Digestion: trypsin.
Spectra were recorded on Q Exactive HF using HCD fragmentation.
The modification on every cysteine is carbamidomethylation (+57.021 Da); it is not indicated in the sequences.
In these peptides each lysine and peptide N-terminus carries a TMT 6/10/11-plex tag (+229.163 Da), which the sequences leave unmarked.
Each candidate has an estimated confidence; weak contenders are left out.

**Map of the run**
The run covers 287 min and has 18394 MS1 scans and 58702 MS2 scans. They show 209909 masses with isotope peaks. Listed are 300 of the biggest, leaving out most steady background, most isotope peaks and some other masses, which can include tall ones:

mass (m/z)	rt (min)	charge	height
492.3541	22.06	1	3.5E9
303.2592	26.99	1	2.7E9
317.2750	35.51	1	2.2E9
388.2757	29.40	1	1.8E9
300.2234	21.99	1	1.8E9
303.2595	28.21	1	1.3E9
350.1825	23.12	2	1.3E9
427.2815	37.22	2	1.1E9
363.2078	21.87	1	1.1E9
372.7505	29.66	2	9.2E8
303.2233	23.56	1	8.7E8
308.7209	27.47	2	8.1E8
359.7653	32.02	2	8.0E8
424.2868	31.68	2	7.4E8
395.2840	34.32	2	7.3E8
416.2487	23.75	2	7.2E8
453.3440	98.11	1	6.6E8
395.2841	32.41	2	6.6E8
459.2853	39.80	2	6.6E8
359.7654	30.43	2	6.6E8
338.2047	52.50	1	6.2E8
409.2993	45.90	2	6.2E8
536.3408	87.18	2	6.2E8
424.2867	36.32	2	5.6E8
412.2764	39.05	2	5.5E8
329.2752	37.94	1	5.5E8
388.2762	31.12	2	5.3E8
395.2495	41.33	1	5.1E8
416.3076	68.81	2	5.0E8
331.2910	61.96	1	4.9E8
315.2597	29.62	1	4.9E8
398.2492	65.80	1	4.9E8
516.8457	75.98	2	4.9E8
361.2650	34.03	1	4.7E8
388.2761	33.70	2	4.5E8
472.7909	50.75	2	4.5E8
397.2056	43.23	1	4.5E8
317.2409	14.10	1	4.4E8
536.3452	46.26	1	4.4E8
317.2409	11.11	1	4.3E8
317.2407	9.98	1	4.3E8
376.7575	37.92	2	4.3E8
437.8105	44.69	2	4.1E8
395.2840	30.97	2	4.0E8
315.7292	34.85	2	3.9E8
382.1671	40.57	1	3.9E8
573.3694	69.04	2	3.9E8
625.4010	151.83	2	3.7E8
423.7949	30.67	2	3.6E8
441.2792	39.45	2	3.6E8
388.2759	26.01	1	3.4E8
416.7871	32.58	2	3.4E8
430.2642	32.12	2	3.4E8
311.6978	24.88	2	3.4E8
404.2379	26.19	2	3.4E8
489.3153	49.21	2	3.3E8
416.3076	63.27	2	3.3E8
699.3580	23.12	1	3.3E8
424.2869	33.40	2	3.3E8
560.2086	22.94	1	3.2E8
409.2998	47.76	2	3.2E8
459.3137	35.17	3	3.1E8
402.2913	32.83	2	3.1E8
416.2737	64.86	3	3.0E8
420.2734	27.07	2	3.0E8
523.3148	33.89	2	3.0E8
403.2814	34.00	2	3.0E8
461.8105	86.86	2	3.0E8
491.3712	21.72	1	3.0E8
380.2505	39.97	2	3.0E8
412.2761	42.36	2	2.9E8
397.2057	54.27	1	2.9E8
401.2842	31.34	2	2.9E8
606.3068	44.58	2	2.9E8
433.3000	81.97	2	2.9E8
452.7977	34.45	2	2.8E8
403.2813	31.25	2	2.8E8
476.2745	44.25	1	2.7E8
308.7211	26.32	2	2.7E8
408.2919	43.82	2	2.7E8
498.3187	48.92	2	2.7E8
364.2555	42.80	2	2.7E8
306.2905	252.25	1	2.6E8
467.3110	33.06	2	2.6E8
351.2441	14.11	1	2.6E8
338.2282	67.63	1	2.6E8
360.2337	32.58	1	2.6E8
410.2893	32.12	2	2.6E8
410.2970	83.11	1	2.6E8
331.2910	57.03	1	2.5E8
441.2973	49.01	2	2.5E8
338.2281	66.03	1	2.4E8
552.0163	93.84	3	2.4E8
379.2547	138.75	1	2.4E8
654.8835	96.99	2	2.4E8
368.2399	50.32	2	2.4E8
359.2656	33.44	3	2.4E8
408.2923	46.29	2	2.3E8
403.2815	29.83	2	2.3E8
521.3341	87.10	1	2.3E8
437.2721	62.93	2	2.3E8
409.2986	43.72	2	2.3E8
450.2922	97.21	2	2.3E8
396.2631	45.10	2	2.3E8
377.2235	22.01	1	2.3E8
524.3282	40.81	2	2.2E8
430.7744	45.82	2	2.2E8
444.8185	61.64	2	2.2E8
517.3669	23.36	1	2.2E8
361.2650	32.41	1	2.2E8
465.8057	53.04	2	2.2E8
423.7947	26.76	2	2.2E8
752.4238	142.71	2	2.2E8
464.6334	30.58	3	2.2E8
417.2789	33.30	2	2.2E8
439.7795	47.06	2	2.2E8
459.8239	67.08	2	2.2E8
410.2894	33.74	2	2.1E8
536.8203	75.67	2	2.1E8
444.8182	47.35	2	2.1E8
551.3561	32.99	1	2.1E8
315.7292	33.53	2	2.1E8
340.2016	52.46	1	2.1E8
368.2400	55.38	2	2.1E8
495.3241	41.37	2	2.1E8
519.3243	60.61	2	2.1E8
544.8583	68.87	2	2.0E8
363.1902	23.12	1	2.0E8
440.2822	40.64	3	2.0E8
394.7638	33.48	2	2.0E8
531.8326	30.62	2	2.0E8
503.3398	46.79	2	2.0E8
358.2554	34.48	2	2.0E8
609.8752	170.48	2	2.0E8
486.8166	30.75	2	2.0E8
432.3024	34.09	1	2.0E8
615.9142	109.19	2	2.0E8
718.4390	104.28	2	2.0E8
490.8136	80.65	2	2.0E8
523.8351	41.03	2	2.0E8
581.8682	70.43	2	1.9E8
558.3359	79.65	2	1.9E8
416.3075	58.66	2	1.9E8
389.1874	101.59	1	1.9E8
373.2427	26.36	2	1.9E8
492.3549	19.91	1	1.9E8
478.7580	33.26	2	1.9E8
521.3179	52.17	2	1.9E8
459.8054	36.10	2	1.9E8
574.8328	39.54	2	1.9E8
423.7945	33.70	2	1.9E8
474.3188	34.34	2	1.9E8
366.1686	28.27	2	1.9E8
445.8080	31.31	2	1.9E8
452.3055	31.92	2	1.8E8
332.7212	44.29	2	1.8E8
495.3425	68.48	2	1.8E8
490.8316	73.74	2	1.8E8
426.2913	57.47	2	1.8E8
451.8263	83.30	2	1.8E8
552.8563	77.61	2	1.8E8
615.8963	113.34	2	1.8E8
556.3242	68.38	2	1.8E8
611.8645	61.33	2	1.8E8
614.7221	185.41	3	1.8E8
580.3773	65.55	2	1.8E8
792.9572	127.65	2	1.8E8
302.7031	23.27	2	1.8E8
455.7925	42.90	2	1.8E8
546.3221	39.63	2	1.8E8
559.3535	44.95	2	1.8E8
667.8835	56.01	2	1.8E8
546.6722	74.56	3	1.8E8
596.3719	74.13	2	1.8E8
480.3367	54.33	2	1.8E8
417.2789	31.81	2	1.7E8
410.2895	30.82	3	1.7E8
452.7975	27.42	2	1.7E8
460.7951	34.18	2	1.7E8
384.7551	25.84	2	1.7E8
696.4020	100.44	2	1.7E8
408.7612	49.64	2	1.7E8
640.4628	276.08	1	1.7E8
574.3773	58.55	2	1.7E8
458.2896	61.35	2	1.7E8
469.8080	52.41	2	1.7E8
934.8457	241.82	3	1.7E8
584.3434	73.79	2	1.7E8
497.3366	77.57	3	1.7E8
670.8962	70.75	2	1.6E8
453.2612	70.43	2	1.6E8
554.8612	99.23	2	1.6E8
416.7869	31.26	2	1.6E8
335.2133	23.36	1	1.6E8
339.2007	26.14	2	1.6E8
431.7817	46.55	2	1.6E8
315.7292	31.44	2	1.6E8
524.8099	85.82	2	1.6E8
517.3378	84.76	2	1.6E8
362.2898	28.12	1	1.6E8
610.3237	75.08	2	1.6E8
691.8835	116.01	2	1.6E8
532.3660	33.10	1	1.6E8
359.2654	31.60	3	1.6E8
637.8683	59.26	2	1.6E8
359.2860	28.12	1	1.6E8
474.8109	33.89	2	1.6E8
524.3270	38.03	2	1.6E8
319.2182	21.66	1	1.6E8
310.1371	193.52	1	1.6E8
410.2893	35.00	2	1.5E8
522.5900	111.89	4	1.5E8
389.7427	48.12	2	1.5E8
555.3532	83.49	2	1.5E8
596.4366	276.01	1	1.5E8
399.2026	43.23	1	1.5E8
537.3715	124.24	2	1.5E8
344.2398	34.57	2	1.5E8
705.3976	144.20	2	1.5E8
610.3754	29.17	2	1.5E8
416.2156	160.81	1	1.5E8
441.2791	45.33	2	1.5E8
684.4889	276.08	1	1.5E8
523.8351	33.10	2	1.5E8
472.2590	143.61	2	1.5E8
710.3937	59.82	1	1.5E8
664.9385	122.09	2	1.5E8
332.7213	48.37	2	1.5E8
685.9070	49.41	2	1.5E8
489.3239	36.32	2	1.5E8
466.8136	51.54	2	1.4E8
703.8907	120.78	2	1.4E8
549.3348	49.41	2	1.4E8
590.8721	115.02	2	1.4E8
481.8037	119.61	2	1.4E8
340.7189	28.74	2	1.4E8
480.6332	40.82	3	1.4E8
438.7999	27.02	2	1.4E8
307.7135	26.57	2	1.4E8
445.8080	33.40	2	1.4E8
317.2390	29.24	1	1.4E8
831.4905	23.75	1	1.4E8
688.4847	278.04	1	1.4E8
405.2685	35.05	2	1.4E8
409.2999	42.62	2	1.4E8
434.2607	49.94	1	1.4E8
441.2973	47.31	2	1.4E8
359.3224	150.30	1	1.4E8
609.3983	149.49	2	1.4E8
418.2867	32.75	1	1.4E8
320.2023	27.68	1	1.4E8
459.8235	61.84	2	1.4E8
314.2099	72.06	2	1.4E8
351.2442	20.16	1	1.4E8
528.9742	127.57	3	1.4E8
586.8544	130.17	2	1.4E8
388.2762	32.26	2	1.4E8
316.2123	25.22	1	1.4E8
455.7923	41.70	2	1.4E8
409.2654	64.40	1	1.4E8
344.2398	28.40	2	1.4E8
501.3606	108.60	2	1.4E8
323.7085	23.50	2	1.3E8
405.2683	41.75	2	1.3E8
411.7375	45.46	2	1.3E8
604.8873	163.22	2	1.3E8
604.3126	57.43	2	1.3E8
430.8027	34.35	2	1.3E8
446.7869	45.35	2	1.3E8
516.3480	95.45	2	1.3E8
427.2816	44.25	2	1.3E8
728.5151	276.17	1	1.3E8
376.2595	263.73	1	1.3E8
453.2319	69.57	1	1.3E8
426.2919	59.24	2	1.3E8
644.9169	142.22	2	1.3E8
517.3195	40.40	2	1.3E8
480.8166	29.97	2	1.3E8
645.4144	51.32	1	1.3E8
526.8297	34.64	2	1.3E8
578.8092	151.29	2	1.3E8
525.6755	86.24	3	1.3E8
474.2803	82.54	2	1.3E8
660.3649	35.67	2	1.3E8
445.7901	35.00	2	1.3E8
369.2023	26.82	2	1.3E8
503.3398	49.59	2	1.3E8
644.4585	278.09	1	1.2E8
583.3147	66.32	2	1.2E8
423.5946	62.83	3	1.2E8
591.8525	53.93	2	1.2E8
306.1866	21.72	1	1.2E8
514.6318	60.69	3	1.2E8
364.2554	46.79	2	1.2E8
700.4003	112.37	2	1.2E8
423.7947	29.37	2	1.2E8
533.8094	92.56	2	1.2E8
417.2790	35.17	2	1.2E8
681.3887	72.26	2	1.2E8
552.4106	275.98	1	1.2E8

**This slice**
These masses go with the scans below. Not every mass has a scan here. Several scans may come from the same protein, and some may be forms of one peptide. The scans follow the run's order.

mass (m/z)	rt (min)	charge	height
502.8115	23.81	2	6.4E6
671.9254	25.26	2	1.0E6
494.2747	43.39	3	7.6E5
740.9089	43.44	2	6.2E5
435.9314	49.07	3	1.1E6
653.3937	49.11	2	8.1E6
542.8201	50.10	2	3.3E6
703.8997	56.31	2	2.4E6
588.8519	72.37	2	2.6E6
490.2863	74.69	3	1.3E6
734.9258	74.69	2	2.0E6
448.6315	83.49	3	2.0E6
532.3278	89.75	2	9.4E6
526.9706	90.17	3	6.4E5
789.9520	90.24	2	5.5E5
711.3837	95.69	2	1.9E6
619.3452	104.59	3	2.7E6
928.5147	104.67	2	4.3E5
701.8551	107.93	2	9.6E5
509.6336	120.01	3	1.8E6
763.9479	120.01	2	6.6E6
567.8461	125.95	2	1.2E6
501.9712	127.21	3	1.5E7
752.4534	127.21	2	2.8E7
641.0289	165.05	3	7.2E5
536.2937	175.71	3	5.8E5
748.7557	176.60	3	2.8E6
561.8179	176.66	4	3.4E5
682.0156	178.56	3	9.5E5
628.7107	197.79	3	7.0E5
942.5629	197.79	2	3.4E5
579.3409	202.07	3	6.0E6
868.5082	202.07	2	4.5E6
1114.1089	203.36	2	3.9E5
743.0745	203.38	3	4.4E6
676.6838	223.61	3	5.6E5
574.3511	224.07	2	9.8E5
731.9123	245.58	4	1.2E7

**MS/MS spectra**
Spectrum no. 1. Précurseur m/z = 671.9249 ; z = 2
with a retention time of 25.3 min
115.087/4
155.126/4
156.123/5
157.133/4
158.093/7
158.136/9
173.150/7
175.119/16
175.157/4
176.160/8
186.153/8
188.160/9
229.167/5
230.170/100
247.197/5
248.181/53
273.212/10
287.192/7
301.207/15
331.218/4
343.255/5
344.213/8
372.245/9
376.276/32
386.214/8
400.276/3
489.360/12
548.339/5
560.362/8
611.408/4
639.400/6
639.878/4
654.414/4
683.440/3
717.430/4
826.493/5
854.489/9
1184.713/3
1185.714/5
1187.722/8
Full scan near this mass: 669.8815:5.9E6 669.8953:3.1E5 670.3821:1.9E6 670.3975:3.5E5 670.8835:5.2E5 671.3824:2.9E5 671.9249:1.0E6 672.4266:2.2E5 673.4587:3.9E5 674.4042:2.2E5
What each peak is:
m/z 230.170: tag ion
m/z 376.276: y1
m/z 301.207: b1
m/z 489.360: y2
m/z 273.212: a1
m/z 854.489: b5
m/z 826.493: a5
m/z 717.430: b4
Rank 1: ALM(ox)RHLK
Estimated probability: 70%
Lower-ranked matches: nothing close

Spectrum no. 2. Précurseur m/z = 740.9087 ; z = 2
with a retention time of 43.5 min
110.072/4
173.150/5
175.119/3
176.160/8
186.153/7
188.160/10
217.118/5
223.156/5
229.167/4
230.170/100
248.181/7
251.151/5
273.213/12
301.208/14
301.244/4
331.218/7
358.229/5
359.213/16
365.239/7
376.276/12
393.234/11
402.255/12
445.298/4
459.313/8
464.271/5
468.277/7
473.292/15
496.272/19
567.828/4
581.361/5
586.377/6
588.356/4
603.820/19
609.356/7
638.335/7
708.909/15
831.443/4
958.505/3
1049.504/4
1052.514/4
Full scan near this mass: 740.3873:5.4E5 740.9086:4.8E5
What each peak is:
m/z 230.170: tag ion
m/z 473.292: b3
m/z 708.909: precursor-CH4SO(2+)
m/z 301.208: b1
m/z 273.213: a1
m/z 376.276: y1
m/z 402.255: b2
m/z 459.313: y2-CH4SO
m/z 586.377: b4
m/z 588.356: y3-CH4SO
m/z 831.443: y5-CH4SO
m/z 445.298: a3
m/z 958.505: b7
Rank 1: ATAINEEM(ox)K
Estimated probability: 85%
Lower-ranked matches: nothing close

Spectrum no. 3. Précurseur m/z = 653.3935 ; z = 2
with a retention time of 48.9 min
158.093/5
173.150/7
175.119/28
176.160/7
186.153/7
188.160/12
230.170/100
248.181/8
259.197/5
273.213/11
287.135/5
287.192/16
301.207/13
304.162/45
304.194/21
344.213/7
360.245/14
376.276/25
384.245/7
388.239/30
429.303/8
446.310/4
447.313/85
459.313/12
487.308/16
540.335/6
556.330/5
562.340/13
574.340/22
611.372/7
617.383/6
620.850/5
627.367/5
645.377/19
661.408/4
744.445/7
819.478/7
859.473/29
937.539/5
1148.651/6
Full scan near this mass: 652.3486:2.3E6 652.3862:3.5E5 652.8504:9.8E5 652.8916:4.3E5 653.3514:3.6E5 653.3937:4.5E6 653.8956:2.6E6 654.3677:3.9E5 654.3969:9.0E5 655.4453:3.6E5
What each peak is:
m/z 230.170: tag ion
m/z 447.313: y2
m/z 388.239: b2
m/z 859.473: b7
m/z 376.276: y1
m/z 574.340: b4
m/z 645.377: b5
m/z 487.308: b3
m/z 287.192: b1
m/z 360.245: a2
m/z 562.340: y3
m/z 459.313: a3
m/z 429.303: y2-H2O
m/z 744.445: b6
m/z 819.478: y6
m/z 617.383: a5
m/z 556.330: b4-H2O
m/z 259.197: a1
m/z 627.367: b5-H2O
m/z 661.408: y4
Rank 1: GTVSAVDAK
Estimated probability: 99%
Lower-ranked matches: nothing close

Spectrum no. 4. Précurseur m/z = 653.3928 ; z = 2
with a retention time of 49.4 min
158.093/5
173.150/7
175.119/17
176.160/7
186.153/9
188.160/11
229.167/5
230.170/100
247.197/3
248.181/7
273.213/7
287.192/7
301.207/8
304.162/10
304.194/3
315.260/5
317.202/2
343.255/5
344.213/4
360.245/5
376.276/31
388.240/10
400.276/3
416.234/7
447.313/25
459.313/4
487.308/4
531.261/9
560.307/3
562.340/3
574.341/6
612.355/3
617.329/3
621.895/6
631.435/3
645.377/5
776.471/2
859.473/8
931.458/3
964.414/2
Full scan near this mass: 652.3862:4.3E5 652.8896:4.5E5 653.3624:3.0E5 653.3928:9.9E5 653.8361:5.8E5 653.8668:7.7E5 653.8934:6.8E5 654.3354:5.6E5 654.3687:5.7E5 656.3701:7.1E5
Same precursor as scan 3. The peaks in common include scan 3's b2, b3, b4, b5, b7, y1, y2 and y3.
What each peak is:
m/z 230.170: tag ion
m/z 376.276: y1
m/z 447.313: y2
m/z 388.240: b2
m/z 859.473: b7
m/z 287.192: b1
m/z 574.341: b4
m/z 360.245: a2
m/z 645.377: b5
m/z 487.308: b3
m/z 459.313: a3
m/z 562.340: y3
Rank 1: GTVSAVDAK
Estimated probability: 99%
Lower-ranked matches: nothing close

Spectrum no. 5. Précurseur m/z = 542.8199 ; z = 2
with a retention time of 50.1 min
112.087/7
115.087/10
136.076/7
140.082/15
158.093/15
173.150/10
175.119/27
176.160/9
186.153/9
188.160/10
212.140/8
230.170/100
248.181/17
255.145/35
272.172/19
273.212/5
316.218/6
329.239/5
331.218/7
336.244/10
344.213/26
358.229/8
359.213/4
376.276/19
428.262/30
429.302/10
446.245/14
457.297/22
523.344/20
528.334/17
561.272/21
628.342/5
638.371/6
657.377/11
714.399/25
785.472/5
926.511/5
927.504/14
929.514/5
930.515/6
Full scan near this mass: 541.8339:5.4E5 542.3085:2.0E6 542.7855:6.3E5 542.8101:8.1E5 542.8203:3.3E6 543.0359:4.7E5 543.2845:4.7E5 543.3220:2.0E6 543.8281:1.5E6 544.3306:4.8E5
What each peak is:
m/z 230.170: tag ion
m/z 255.145: y2-NH3
m/z 428.262: y4
m/z 175.119: y1
m/z 344.213: b1
m/z 714.399: b5
m/z 457.297: b2
m/z 272.172: y2
m/z 528.334: b3
m/z 158.093: y1-NH3
m/z 657.377: b4
m/z 429.302: a2
m/z 112.087: imm R-NH3
m/z 316.218: a1
m/z 628.342: y6
Rank 1: NLAEGVPR
Estimated probability: 99%
Lower-ranked matches: nothing close

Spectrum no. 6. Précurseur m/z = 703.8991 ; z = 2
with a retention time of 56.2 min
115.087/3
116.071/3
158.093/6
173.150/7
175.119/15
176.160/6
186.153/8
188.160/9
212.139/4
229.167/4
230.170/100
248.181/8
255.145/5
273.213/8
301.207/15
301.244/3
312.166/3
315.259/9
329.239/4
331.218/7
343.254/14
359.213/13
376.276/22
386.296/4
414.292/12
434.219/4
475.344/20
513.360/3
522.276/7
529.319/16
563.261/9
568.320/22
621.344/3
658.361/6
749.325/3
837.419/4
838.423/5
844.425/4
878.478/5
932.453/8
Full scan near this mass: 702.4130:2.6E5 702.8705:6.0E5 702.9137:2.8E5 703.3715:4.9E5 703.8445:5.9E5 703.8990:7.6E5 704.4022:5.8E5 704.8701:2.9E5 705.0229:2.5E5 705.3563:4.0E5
What each peak is:
m/z 230.170: tag ion
m/z 376.276: y1
m/z 475.344: y2
m/z 529.319: b3
m/z 343.254: b1
m/z 414.292: b2
m/z 315.259: a1
m/z 932.453: b8
m/z 878.478: y7
m/z 386.296: a2
Rank 1: LADSGSGDVK
Estimated probability: 99%
Lower-ranked matches: nothing close
Looks chimeric with: ALEDADECVR [z=2] - y1 175.119, y3 434.219, y4 563.261, b4 658.361, y6 749.325, b6 844.425

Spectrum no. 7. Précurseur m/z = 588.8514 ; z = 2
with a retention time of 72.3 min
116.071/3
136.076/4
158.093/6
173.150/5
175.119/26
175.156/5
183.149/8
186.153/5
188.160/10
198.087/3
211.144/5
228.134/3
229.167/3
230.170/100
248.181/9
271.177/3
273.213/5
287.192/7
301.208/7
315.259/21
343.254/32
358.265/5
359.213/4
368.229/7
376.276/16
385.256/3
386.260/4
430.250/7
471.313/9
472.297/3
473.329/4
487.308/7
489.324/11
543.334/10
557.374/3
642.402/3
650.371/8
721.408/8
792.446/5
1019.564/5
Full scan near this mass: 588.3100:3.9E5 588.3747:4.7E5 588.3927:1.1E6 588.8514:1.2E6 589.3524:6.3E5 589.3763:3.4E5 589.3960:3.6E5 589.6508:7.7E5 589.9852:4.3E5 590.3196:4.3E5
What each peak is:
m/z 230.170: tag ion
m/z 175.119: y1
m/z 650.371: b4
m/z 721.408: b5
m/z 368.229: y3-NH3
m/z 487.308: b3
m/z 287.192: b1
m/z 158.093: y1-NH3
m/z 792.446: b6
m/z 358.265: a2
m/z 136.076: imm Y
m/z 386.260: b2
m/z 385.256: y3
m/z 271.177: y2-NH3
Rank 1: GVTYAAPLR
Estimated probability: 99%
Lower-ranked matches: nothing close

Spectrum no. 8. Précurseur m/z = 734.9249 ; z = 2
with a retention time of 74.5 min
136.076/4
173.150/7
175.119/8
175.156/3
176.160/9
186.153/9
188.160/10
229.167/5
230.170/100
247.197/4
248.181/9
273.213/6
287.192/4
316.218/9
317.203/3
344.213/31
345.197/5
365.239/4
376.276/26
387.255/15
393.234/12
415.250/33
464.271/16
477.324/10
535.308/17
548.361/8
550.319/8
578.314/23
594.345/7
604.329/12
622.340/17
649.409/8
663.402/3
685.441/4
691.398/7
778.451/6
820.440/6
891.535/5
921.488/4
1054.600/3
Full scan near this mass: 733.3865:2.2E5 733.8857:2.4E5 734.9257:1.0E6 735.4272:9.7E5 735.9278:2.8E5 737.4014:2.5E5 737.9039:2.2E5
What each peak is:
m/z 230.170: tag ion
m/z 415.250: b2
m/z 344.213: b1
m/z 376.276: y1
m/z 578.314: b3
m/z 387.255: a2
m/z 477.324: y2
m/z 316.218: a1
m/z 649.409: y4
m/z 550.319: a3
m/z 548.361: y3
m/z 691.398: b4
m/z 778.451: y5
m/z 820.440: b5
m/z 891.535: y6
m/z 136.076: imm Y
m/z 921.488: b6
m/z 1054.600: y7
m/z 663.402: a4
Rank 1: NAYIETATK
Estimated probability: 99%
Lower-ranked matches: nothing close

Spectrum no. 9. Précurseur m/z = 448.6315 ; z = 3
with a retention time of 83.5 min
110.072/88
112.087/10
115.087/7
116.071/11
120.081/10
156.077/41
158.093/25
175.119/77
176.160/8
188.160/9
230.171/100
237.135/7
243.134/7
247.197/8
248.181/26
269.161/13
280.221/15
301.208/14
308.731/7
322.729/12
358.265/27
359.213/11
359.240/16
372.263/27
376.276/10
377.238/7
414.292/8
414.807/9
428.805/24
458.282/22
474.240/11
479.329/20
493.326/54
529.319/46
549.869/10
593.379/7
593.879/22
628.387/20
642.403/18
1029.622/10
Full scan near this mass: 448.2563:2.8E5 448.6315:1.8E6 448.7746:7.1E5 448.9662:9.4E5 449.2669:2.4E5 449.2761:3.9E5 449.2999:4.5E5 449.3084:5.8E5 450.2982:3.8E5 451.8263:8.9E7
What each peak is:
m/z 230.171: tag ion
m/z 175.119: y1
m/z 493.326: b5(2+)
m/z 372.263: b3(2+)
m/z 158.093: y1-NH3
m/z 428.805: b4(2+)
m/z 359.240: y3
m/z 322.729: b2(2+)
m/z 112.087: imm R-NH3
m/z 549.869: b6(2+)
Rank 1: KGVLELAR
Estimated probability: 99%
Lower-ranked matches: nothing close

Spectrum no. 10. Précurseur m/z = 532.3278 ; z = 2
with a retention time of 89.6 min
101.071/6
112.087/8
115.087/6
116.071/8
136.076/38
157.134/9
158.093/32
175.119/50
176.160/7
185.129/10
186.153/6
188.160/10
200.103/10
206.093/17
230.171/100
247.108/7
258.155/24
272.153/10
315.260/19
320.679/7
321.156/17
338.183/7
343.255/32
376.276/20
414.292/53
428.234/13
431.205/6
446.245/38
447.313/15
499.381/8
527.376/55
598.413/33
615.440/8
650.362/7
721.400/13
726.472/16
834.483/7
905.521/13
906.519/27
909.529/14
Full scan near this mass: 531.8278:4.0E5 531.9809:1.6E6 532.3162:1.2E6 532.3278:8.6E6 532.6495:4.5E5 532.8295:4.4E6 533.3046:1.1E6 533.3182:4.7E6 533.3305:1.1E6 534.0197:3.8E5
What each peak is:
m/z 230.171: tag ion
m/z 527.376: b3
m/z 414.292: b2
m/z 175.119: y1
m/z 136.076: imm Y
m/z 598.413: b4
m/z 158.093: y1-NH3
m/z 343.255: b1
m/z 315.260: a1
m/z 321.156: y2-NH3
m/z 726.472: b5
m/z 721.400: y6
m/z 185.129: internal AL
m/z 200.103: internal AQ
m/z 157.134: internal AL-CO
m/z 499.381: a3
m/z 112.087: imm R-NH3
m/z 338.183: y2
m/z 650.362: y5
m/z 101.071: imm Q
Rank 1: LALAQYR
Estimated probability: 99%
Lower-ranked matches: nothing close

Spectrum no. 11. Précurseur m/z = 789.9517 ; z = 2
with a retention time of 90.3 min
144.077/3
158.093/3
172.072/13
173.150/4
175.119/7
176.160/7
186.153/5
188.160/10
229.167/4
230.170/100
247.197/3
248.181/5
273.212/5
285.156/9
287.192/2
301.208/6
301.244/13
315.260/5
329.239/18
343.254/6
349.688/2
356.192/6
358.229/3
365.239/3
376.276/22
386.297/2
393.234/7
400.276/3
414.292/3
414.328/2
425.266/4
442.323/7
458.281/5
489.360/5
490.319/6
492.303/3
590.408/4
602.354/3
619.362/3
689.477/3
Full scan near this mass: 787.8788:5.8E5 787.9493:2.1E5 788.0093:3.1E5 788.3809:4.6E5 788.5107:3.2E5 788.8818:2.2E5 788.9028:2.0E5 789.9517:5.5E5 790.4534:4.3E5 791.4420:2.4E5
What each peak is:
m/z 230.170: tag ion
m/z 376.276: y1
m/z 329.239: b1
m/z 301.244: a1
m/z 442.323: b2
m/z 490.319: y2
m/z 619.362: y3
m/z 602.354: b3
m/z 414.328: a2
Rank 1: VICTASVENK
Estimated probability: 99%
Lower-ranked matches: nothing close

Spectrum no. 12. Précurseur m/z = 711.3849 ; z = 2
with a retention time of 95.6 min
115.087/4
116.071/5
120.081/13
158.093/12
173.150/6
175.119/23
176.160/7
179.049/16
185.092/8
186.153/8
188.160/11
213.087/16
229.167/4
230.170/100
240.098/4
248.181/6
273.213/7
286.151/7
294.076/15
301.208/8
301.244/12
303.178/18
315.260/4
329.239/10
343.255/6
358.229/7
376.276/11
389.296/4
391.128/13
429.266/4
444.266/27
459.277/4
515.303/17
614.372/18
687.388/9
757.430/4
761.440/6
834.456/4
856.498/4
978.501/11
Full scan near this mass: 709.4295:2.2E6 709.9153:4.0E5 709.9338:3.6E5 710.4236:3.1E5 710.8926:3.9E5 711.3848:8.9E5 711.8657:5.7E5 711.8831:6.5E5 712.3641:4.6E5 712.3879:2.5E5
What each peak is:
m/z 230.170: tag ion
m/z 444.266: b2
m/z 175.119: y1
m/z 303.178: y2
m/z 614.372: b4
m/z 515.303: b3
m/z 120.081: imm F
m/z 158.093: y1-NH3
m/z 301.244: a1
m/z 978.501: y8
m/z 329.239: b1
m/z 286.151: y2-NH3
m/z 761.440: b5
Rank 1: VDAVFTQEQR
Estimated probability: 99%
Lower-ranked matches: nothing close

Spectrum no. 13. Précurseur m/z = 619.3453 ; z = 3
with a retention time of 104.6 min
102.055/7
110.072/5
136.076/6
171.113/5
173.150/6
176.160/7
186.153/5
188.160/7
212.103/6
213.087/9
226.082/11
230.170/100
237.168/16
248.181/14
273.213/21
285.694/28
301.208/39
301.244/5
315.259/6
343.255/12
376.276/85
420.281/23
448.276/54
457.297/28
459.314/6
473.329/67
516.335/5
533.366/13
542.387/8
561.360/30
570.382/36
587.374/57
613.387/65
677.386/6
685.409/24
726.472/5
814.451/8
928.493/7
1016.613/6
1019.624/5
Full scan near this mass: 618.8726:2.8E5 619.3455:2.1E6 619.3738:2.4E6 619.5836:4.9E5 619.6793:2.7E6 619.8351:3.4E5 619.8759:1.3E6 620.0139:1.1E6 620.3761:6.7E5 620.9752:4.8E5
What each peak is:
m/z 230.170: tag ion
m/z 376.276: y1
m/z 473.329: y2
m/z 570.382: b3
m/z 285.694: y3(2+)
m/z 457.297: b2
m/z 685.409: b4
m/z 237.168: y2(2+)
m/z 343.255: b1
m/z 542.387: a3
m/z 814.451: b5
m/z 928.493: b6
m/z 102.055: imm E
m/z 315.259: a1
Rank 1: LNIDENEQTPPK
Estimated probability: 99%
Lower-ranked matches: nothing close

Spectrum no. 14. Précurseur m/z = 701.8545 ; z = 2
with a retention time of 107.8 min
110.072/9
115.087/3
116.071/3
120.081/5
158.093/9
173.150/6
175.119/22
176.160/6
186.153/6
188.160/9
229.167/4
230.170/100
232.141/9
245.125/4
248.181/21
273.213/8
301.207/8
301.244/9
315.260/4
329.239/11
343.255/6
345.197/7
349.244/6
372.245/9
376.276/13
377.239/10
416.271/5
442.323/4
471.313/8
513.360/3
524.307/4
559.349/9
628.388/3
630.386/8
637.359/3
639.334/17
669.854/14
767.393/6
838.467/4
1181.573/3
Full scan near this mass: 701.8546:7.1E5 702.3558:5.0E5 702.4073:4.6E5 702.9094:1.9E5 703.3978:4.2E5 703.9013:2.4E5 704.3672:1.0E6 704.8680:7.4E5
What each peak is:
m/z 230.170: tag ion
m/z 175.119: y1
m/z 639.334: b3
m/z 669.854: precursor-CH4SO(2+)
m/z 377.239: b1
m/z 158.093: y1-NH3
m/z 349.244: a1
m/z 767.393: b4
m/z 120.081: imm F
m/z 245.125: y2-NH3
m/z 524.307: b2
Rank 1: FFDQVM(ox)GASR
Estimated probability: 99%
Lower-ranked matches: nothing close

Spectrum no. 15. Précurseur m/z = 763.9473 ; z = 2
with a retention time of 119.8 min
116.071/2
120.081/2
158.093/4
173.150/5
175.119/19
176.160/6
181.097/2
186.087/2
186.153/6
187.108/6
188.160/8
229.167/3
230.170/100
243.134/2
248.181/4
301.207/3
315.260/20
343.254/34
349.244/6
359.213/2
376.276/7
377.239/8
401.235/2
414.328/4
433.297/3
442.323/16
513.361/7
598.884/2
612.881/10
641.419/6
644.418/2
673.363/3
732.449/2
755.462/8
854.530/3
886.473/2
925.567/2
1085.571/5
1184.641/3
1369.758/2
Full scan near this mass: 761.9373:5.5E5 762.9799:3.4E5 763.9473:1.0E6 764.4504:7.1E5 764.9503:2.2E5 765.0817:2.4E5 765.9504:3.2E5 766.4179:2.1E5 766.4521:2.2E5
What each peak is:
m/z 230.170: tag ion
m/z 343.254: b1
m/z 315.260: a1
m/z 175.119: y1
m/z 442.323: b2
m/z 755.462: b5
m/z 513.361: b3
m/z 641.419: b4
m/z 1085.571: y10
m/z 158.093: y1-NH3
m/z 414.328: a2
m/z 854.530: b6
m/z 1184.641: y11
m/z 673.363: y6
m/z 186.087: internal GQ
m/z 886.473: y8
m/z 925.567: b7
m/z 243.134: internal LE
Rank 1: LVAQNVAGQLER
Estimated probability: 99%
Lower-ranked matches: nothing close

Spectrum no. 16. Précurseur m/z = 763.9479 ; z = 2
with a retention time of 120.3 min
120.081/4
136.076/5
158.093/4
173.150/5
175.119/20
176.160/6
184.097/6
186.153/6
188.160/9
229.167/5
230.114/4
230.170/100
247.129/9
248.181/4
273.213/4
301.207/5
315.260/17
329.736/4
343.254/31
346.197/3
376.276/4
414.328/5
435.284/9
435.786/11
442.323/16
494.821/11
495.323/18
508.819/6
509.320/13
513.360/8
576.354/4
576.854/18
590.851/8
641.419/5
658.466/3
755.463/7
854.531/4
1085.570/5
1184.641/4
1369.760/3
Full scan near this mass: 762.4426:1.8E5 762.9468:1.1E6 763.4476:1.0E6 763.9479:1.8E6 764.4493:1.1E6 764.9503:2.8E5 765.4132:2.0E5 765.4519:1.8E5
Same precursor as scan 15. Shared peaks include scan 15's b2, b3, b4, b5, b6, y1, y10 and y11.
What each peak is:
m/z 230.170: tag ion
m/z 343.254: b1
m/z 175.119: y1
m/z 315.260: a1
m/z 442.323: b2
m/z 513.360: b3
m/z 755.463: b5
m/z 641.419: b4
m/z 1085.570: y10
m/z 414.328: a2
m/z 158.093: y1-NH3
m/z 1184.641: y11
m/z 854.531: b6
Rank 1: LVAQNVAGQLER
Estimated probability: 99%
Lower-ranked matches: nothing close

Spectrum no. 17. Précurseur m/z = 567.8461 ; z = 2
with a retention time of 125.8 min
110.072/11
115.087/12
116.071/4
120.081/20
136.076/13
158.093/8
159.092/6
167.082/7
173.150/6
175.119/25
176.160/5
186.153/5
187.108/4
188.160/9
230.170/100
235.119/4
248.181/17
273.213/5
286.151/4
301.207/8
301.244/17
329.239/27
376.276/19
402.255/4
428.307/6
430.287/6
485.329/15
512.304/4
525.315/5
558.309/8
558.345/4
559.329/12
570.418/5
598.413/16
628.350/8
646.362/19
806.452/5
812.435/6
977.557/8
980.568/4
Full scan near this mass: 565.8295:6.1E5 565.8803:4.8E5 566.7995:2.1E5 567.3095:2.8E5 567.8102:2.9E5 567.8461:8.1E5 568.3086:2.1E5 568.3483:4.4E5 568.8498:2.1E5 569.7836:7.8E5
What each peak is:
m/z 230.170: tag ion
m/z 329.239: b1
m/z 175.119: y1
m/z 120.081: imm F
m/z 301.244: a1
m/z 598.413: b4
m/z 485.329: b3
m/z 559.329: precursor-NH3(2+)
m/z 158.093: y1-NH3
m/z 428.307: b2
m/z 806.452: y7
m/z 570.418: a4
m/z 286.151: y2-NH3
Rank 1: VVGLFSQR
Estimated probability: 70%
Lower-ranked matches: nothing close

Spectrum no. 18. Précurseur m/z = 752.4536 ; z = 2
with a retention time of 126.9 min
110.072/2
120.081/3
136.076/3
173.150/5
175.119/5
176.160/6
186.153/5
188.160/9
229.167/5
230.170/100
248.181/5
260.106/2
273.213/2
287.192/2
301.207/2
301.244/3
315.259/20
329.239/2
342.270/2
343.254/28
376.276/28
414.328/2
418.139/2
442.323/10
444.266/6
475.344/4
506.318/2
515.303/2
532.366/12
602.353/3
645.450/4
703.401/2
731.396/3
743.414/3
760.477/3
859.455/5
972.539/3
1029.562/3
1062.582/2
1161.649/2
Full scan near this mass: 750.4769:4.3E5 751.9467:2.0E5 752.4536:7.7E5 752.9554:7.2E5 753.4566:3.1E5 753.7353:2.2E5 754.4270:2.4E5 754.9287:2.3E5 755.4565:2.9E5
What each peak is:
m/z 230.170: tag ion
m/z 343.254: b1
m/z 376.276: y1
m/z 315.259: a1
m/z 532.366: y3
m/z 442.323: b2
m/z 859.455: b5
m/z 475.344: y2
m/z 645.450: y4
m/z 602.353: b3
m/z 731.396: b4
m/z 972.539: b6
m/z 1029.562: b7
m/z 1062.582: y7
m/z 414.328: a2
m/z 703.401: a4
m/z 1161.649: y8
m/z 418.139: internal CEQ
m/z 260.106: internal VC
Rank 1: IVCEQLGVK
Estimated probability: 99%
Lower-ranked matches: nothing close

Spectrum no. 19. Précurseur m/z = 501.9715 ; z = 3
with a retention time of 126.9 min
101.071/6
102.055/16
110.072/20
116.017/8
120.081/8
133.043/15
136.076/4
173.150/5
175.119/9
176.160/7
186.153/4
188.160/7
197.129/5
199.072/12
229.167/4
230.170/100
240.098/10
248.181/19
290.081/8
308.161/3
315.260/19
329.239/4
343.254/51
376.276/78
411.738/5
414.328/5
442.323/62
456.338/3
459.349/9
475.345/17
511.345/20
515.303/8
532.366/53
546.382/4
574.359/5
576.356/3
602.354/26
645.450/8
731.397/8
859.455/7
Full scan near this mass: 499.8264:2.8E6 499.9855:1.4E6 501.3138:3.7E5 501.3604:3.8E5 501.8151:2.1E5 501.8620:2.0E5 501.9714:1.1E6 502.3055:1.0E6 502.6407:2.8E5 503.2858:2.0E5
The same neutral mass as scan 18, at another charge and at about the same time. Shared peaks include that scan's b2, b3, b4, b5, y1, y2, y3 and y4.
What each peak is:
m/z 230.170: tag ion
m/z 376.276: y1
m/z 442.323: b2
m/z 532.366: y3
m/z 343.254: b1
m/z 602.354: b3
m/z 315.260: a1
m/z 475.345: y2
m/z 102.055: imm E
m/z 133.043: imm C(cam)
m/z 731.397: b4
m/z 645.450: y4
m/z 290.081: internal CE
m/z 859.455: b5
m/z 101.071: imm Q
m/z 574.359: a3
m/z 414.328: a2
Rank 1: IVCEQLGVK
Estimated probability: 99%
Lower-ranked matches: nothing close

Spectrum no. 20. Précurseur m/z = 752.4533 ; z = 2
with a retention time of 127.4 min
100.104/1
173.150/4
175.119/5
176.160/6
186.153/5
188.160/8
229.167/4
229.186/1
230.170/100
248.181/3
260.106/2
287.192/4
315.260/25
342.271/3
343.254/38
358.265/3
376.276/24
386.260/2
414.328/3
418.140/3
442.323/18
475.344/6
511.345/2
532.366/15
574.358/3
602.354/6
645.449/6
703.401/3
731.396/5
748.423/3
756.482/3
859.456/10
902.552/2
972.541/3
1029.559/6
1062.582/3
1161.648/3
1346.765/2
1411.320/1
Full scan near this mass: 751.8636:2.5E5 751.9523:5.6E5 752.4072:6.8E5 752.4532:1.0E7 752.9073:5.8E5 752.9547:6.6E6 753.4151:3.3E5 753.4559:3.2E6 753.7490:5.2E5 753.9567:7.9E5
The same precursor as scan 18. The peaks in common include scan 18's b6, b7, y1, y2, y3, y4, y7 and y8.
What each peak is:
m/z 230.170: tag ion
m/z 343.254: b1
m/z 315.260: a1
m/z 376.276: y1
m/z 442.323: b2
m/z 532.366: y3
m/z 859.456: b5
m/z 602.354: b3
m/z 1029.559: b7
m/z 645.449: y4
m/z 475.344: y2
m/z 731.396: b4
m/z 972.541: b6
m/z 1062.582: y7
m/z 574.358: a3
m/z 414.328: a2
m/z 1161.648: y8
m/z 756.482: y5-NH3
m/z 703.401: a4
m/z 358.265: y1-H2O
m/z 418.140: internal CEQ
m/z 902.552: y6
m/z 260.106: internal VC
Rank 1: IVCEQLGVK
Estimated probability: 99%
Lower-ranked matches: nothing close

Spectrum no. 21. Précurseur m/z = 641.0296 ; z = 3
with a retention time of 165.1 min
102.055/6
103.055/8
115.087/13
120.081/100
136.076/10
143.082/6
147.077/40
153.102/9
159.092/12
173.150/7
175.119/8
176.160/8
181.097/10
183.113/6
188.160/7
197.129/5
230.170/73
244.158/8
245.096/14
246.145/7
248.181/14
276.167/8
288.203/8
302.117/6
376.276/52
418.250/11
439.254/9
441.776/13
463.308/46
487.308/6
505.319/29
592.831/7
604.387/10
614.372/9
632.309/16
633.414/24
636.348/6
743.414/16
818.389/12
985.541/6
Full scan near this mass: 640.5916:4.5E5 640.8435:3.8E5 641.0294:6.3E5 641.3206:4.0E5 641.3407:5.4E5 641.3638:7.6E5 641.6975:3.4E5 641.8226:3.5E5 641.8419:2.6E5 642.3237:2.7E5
What each peak is:
m/z 120.081: imm F
m/z 230.170: tag ion
m/z 376.276: y1
m/z 505.319: y2
m/z 743.414: b5
m/z 418.250: b2
m/z 604.387: y3
m/z 439.254: internal PVEL
m/z 614.372: b4
m/z 244.158: y2-H2O(2+)
m/z 487.308: a3
m/z 102.055: imm E
m/z 985.541: b7
Rank 1: STPVELEFGQVEK
Estimated probability: 99%
Lower-ranked matches: nothing close

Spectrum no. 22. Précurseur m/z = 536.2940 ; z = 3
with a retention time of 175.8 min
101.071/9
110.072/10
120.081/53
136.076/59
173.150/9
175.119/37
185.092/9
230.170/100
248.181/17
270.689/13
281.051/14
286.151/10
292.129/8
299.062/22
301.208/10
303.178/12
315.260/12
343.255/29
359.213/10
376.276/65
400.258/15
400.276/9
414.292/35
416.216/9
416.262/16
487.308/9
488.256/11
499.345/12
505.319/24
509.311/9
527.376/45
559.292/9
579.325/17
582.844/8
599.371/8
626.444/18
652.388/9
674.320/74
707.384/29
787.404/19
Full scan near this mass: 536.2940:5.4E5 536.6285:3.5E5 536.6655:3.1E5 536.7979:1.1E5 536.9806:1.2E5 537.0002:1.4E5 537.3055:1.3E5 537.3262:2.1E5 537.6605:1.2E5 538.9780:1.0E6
What each peak is:
m/z 230.170: tag ion
m/z 674.320: b4
m/z 136.076: imm Y
m/z 175.119: y1
m/z 707.384: y6
m/z 787.404: b5
m/z 579.325: y4
m/z 416.262: y3
m/z 303.178: y2
m/z 488.256: b2
m/z 286.151: y2-NH3
m/z 359.213: b1
m/z 559.292: b3
m/z 101.071: imm Q
m/z 292.129: internal GAY
Rank 1: EEADLLGAYLQR
Estimated probability: 99%
Lower-ranked matches: nothing close

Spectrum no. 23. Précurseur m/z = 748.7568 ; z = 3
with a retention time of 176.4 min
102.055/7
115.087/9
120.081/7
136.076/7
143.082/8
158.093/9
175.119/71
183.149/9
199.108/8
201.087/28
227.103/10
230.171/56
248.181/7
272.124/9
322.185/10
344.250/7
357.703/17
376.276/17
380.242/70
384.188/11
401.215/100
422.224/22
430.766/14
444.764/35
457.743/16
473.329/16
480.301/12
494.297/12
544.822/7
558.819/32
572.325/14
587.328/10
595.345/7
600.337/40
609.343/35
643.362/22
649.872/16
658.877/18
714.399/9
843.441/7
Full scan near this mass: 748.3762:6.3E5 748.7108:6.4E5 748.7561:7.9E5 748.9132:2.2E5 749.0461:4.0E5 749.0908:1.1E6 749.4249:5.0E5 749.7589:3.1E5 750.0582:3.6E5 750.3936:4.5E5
What each peak is:
m/z 401.215: y3
m/z 175.119: y1
m/z 380.242: b3(2+)
m/z 230.171: tag ion
m/z 600.337: b7-H2O(2+)
m/z 609.343: b7(2+)
m/z 444.764: b4(2+)
m/z 558.819: b6(2+)
m/z 658.877: b8(2+)
m/z 649.872: b8-H2O(2+)
m/z 494.297: b5(2+)
m/z 384.188: y3-NH3
m/z 227.103: internal PE
m/z 158.093: y1-NH3
m/z 199.108: internal PE-CO
m/z 102.055: imm E
Rank 1: KGDEVETVILSVDPER
Estimated probability: 95%
Lower-ranked matches: nothing close

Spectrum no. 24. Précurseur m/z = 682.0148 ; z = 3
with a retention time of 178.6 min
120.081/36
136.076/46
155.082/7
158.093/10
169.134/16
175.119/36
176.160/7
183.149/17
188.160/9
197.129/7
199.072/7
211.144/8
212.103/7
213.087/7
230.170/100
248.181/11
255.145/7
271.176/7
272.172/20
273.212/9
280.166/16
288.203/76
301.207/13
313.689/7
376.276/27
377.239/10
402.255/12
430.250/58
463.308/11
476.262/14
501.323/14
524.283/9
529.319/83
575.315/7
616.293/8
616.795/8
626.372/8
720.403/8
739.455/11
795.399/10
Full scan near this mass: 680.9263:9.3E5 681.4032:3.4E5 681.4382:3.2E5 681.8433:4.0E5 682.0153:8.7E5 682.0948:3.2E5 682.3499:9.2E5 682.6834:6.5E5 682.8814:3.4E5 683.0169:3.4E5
What each peak is:
m/z 230.170: tag ion
m/z 529.319: b3
m/z 288.203: y2
m/z 430.250: b2
m/z 136.076: imm Y
m/z 175.119: y1
m/z 120.081: imm F
m/z 183.149: internal PL-CO
m/z 169.134: internal VP-CO
m/z 501.323: a3
m/z 301.207: b1
m/z 402.255: a2
m/z 739.455: b5
m/z 158.093: y1-NH3
m/z 795.399: y7
m/z 273.212: a1
m/z 626.372: b4
m/z 211.144: internal PL
m/z 271.176: y2-NH3
m/z 197.129: internal VP
m/z 575.315: y5
Rank 1: AEVPLSEM(ox)FGYATDLR
Estimated probability: 99%
Lower-ranked matches: nothing close

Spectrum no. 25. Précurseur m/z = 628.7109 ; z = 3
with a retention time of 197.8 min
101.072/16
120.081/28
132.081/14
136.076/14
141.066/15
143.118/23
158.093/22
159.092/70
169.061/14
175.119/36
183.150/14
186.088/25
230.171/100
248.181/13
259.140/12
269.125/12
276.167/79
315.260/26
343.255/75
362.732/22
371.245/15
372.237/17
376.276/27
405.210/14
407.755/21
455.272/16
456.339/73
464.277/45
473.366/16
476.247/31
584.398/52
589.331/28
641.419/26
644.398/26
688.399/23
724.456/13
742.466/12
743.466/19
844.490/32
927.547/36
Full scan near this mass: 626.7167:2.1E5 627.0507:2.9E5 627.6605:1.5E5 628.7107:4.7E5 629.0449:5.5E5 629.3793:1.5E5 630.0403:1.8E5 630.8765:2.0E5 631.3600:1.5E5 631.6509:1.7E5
What each peak is:
m/z 230.171: tag ion
m/z 276.167: y2
m/z 343.255: b1
m/z 456.339: b2
m/z 584.398: b3
m/z 175.119: y1
m/z 927.547: b7
m/z 844.490: y8
m/z 476.247: y4
m/z 589.331: y5
m/z 315.260: a1
m/z 641.419: b4
m/z 186.088: internal QG
m/z 688.399: y6
m/z 158.093: y1-NH3
m/z 101.072: imm Q
m/z 405.210: y3
m/z 724.456: b5-H2O
m/z 742.466: b5
m/z 259.140: y2-NH3
Rank 1: LLQGTQGIGVVLAETR
Estimated probability: 99%
Lower-ranked matches: nothing close

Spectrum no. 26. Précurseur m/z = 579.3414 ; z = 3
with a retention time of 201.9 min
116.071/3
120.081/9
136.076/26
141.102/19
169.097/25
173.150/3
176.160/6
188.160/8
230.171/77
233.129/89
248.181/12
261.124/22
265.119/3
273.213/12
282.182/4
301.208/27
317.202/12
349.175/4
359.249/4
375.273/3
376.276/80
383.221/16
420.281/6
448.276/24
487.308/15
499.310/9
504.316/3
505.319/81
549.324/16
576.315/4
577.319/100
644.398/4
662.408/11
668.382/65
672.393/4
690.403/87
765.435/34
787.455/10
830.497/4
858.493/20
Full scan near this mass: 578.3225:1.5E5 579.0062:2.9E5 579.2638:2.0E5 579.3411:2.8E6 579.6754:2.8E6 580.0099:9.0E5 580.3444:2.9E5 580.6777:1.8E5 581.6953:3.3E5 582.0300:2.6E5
What each peak is:
m/z 577.319: b3
m/z 233.129: internal PY-CO
m/z 690.403: b4
m/z 505.319: y2
m/z 376.276: y1
m/z 230.171: tag ion
m/z 668.382: y3
m/z 765.435: y4
m/z 301.208: b1
m/z 136.076: imm Y
m/z 169.097: internal PA
m/z 448.276: b2
m/z 261.124: internal PY
m/z 858.493: b6
m/z 141.102: internal PA-CO
m/z 383.221: y4(2+)
m/z 549.324: a3
m/z 487.308: y2-H2O
m/z 273.213: a1
m/z 662.408: a4
m/z 787.455: b5
m/z 120.081: imm F
m/z 420.281: a2
m/z 359.249: y1-NH3
m/z 672.393: b4-H2O
m/z 830.497: a6
m/z 282.182: internal LPA
Rank 1: AFELPALPYEK
Estimated probability: 99%
Lower-ranked matches: nothing close

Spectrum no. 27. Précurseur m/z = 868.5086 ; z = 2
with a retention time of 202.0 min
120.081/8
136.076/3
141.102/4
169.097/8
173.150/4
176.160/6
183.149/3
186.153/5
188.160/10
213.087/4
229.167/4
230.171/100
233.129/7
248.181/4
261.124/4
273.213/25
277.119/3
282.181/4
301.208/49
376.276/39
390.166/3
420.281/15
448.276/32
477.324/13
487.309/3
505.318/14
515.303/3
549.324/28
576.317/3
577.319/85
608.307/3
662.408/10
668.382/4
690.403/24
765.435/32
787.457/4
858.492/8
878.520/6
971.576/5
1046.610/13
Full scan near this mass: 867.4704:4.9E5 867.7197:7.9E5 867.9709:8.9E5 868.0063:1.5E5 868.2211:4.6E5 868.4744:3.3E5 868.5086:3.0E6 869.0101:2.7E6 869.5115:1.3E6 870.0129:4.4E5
The same neutral mass as scan 26, at another charge and at about the same time. The peaks in common include scan 26's b3, b4, b5, b6, y1, y2, y3 and y4.
What each peak is:
m/z 230.171: tag ion
m/z 577.319: b3
m/z 301.208: b1
m/z 376.276: y1
m/z 765.435: y4
m/z 448.276: b2
m/z 549.324: a3
m/z 273.213: a1
m/z 690.403: b4
m/z 420.281: a2
m/z 505.318: y2
m/z 1046.610: y7
m/z 662.408: a4
m/z 169.097: internal PA
m/z 858.492: b6
m/z 120.081: imm F
m/z 233.129: internal PY-CO
m/z 878.520: y5
m/z 971.576: b7
m/z 141.102: internal PA-CO
m/z 261.124: internal PY
m/z 787.457: b5
m/z 282.181: internal LPA
m/z 668.382: y3
m/z 136.076: imm Y
m/z 277.119: internal FE
m/z 487.309: y2-H2O
m/z 390.166: internal PYE
Rank 1: AFELPALPYEK
Estimated probability: 99%
Lower-ranked matches: nothing close

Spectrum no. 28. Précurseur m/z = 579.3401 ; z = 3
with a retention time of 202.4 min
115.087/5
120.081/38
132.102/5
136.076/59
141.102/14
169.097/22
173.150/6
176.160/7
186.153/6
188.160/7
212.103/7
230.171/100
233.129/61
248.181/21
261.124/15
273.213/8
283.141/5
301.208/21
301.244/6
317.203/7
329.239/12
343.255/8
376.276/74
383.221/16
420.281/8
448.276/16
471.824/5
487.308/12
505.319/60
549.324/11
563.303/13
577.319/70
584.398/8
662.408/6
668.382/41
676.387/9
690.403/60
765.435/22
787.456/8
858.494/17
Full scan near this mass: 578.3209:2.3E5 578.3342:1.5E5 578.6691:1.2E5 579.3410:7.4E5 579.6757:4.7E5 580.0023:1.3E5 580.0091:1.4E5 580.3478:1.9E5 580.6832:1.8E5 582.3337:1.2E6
The same precursor as scan 26. Recurring here: that scan's b4, b5, b6, y1, y2, y3, y4 and y4(2+).
What each peak is:
m/z 230.171: tag ion
m/z 376.276: y1
m/z 577.319: b3
m/z 233.129: internal PY-CO
m/z 690.403: b4
m/z 505.319: y2
m/z 136.076: imm Y
m/z 668.382: y3
m/z 120.081: imm F
m/z 169.097: internal PA
m/z 765.435: y4
m/z 301.208: b1
m/z 858.494: b6
m/z 383.221: y4(2+)
m/z 448.276: b2
m/z 261.124: internal PY
m/z 141.102: internal PA-CO
m/z 487.308: y2-H2O
m/z 549.324: a3
m/z 273.213: a1
m/z 420.281: a2
m/z 787.456: b5
m/z 662.408: a4
Rank 1: AFELPALPYEK
Estimated probability: 99%
Lower-ranked matches: nothing close

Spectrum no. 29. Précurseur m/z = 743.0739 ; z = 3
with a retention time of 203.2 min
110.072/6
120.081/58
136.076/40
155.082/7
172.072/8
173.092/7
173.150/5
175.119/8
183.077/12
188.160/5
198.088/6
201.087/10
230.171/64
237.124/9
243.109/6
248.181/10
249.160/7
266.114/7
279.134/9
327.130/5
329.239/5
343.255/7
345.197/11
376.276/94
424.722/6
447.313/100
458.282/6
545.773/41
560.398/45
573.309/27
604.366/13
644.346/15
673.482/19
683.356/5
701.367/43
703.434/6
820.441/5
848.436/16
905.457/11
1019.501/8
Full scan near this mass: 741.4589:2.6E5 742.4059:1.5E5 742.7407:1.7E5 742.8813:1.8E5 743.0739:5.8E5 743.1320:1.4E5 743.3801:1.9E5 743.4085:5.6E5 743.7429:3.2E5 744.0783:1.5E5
What each peak is:
m/z 447.313: y2
m/z 376.276: y1
m/z 230.171: tag ion
m/z 120.081: imm F
m/z 560.398: y3
m/z 701.367: b5
m/z 136.076: imm Y
m/z 573.309: b3
m/z 673.482: y4
m/z 848.436: b6
m/z 644.346: b4
m/z 183.077: internal AE-H2O
m/z 345.197: b1
m/z 905.457: b7
m/z 201.087: internal AE
m/z 1019.501: b8
m/z 172.072: internal GN
m/z 155.082: internal AT-H2O
m/z 173.092: internal AT
m/z 458.282: b2
m/z 243.109: internal GNA
m/z 683.356: b5-H2O
m/z 820.441: a6
Rank 1: DIDAGFGNAEATYLLAK
Estimated probability: 99%
Lower-ranked matches: nothing close

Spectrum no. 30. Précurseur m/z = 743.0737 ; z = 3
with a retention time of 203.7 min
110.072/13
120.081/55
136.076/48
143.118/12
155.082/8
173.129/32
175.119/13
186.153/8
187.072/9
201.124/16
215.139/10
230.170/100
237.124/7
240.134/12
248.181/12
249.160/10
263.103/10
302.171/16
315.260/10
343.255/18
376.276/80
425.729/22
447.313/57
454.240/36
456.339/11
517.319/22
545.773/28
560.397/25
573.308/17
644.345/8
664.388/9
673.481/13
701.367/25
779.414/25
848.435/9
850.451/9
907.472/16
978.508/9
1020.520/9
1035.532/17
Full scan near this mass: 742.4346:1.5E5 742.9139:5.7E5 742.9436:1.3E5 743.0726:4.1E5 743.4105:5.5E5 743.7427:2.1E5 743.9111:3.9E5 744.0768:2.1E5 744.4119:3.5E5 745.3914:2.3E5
Same precursor as scan 29. The peaks in common include scan 29's b3, b4, b5, b6, y1, y2, y3 and y4.
What each peak is:
m/z 230.170: tag ion
m/z 376.276: y1
m/z 447.313: y2
m/z 120.081: imm F
m/z 136.076: imm Y
m/z 701.367: b5
m/z 560.397: y3
m/z 573.308: b3
m/z 673.481: y4
m/z 848.435: b6
m/z 644.345: b4
Rank 1: DIDAGFGNAEATYLLAK
Estimated probability: 99%
Lower-ranked matches: nothing close

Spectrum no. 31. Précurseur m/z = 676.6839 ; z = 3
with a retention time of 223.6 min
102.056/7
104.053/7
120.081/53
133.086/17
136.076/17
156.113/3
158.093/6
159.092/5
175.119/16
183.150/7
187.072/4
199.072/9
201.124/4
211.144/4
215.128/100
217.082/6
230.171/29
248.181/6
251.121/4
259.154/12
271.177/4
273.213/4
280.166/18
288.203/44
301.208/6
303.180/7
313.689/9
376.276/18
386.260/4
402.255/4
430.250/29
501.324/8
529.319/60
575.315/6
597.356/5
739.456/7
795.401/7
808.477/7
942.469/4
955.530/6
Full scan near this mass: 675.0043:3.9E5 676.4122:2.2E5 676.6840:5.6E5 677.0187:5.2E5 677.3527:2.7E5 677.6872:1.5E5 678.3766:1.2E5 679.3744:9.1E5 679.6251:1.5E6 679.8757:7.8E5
Compared with scan 24, the neutral mass is about 15.99 Da lighter. Shared peaks include that scan's b1, b2, b3, b5, y1, y2, y5 and y7.
What each peak is:
m/z 529.319: b3
m/z 120.081: imm F
m/z 288.203: y2
m/z 430.250: b2
m/z 230.171: tag ion
m/z 136.076: imm Y
m/z 175.119: y1
m/z 199.072: internal SE-H2O
m/z 501.324: a3
m/z 183.150: internal PL-CO
m/z 102.056: imm E
m/z 104.053: imm M
m/z 795.401: y7
m/z 739.456: b5
m/z 808.477: b6-H2O
m/z 217.082: internal SE
m/z 158.093: y1-NH3
m/z 301.208: b1
m/z 955.530: b7
m/z 575.315: y5
m/z 211.144: internal PL
m/z 271.177: y2-NH3
m/z 402.255: a2
m/z 942.469: y8
m/z 273.213: a1
m/z 201.124: internal LS
Rank 1: AEVPLSEMFGYATDLR
Estimated probability: 99%
Lower-ranked matches: nothing close

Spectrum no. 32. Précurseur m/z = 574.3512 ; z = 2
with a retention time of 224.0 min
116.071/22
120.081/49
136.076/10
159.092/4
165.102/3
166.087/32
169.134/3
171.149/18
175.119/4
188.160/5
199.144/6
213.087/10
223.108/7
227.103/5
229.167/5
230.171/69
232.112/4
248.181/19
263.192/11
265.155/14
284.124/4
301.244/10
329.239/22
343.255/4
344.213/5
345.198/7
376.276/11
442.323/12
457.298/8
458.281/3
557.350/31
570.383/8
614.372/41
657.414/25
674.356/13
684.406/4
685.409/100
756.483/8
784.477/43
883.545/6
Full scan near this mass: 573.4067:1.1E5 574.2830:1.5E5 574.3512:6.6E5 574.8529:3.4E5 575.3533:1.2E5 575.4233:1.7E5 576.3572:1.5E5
What each peak is:
m/z 685.409: b5
m/z 230.171: tag ion
m/z 120.081: imm F
m/z 784.477: b6
m/z 614.372: b4
m/z 166.087: y1
m/z 557.350: b3
m/z 657.414: a5
m/z 329.239: b1
m/z 171.149: internal VV-CO
m/z 265.155: y2
m/z 442.323: b2
m/z 301.244: a1
m/z 756.483: a6
m/z 199.144: internal VV
m/z 883.545: b7
Rank 1: VLDGAVVVF
Estimated probability: 99%
Lower-ranked matches: nothing close

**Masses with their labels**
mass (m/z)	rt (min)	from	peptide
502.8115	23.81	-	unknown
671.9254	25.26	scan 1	ALM(ox)RHLK (uncertain)
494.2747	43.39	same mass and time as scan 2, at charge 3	ATAINEEM(ox)K
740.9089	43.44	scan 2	ATAINEEM(ox)K
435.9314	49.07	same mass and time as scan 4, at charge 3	GTVSAVDAK
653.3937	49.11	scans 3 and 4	GTVSAVDAK
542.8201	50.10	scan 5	NLAEGVPR
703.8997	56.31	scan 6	LADSGSGDVK
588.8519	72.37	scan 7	GVTYAAPLR
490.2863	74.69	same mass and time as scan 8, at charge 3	NAYIETATK
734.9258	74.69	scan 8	NAYIETATK
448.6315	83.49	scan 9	KGVLELAR
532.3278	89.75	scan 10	LALAQYR
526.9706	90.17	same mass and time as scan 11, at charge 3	VICTASVENK
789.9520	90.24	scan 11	VICTASVENK
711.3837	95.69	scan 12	VDAVFTQEQR
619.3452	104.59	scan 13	LNIDENEQTPPK
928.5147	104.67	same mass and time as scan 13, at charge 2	LNIDENEQTPPK
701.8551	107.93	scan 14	FFDQVM(ox)GASR
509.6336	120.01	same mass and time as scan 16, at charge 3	LVAQNVAGQLER
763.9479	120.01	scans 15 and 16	LVAQNVAGQLER
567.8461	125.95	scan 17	VVGLFSQR (uncertain)
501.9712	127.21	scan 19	IVCEQLGVK
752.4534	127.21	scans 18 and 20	IVCEQLGVK
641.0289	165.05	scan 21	STPVELEFGQVEK
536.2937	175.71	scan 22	EEADLLGAYLQR
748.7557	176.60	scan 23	KGDEVETVILSVDPER
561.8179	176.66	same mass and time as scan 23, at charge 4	KGDEVETVILSVDPER
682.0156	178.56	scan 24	AEVPLSEM(ox)FGYATDLR
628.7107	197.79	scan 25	LLQGTQGIGVVLAETR
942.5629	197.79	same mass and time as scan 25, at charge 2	LLQGTQGIGVVLAETR
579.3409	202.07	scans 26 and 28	AFELPALPYEK
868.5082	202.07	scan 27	AFELPALPYEK
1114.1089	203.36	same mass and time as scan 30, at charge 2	DIDAGFGNAEATYLLAK
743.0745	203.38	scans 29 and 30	DIDAGFGNAEATYLLAK
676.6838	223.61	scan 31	AEVPLSEMFGYATDLR
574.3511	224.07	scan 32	VLDGAVVVF
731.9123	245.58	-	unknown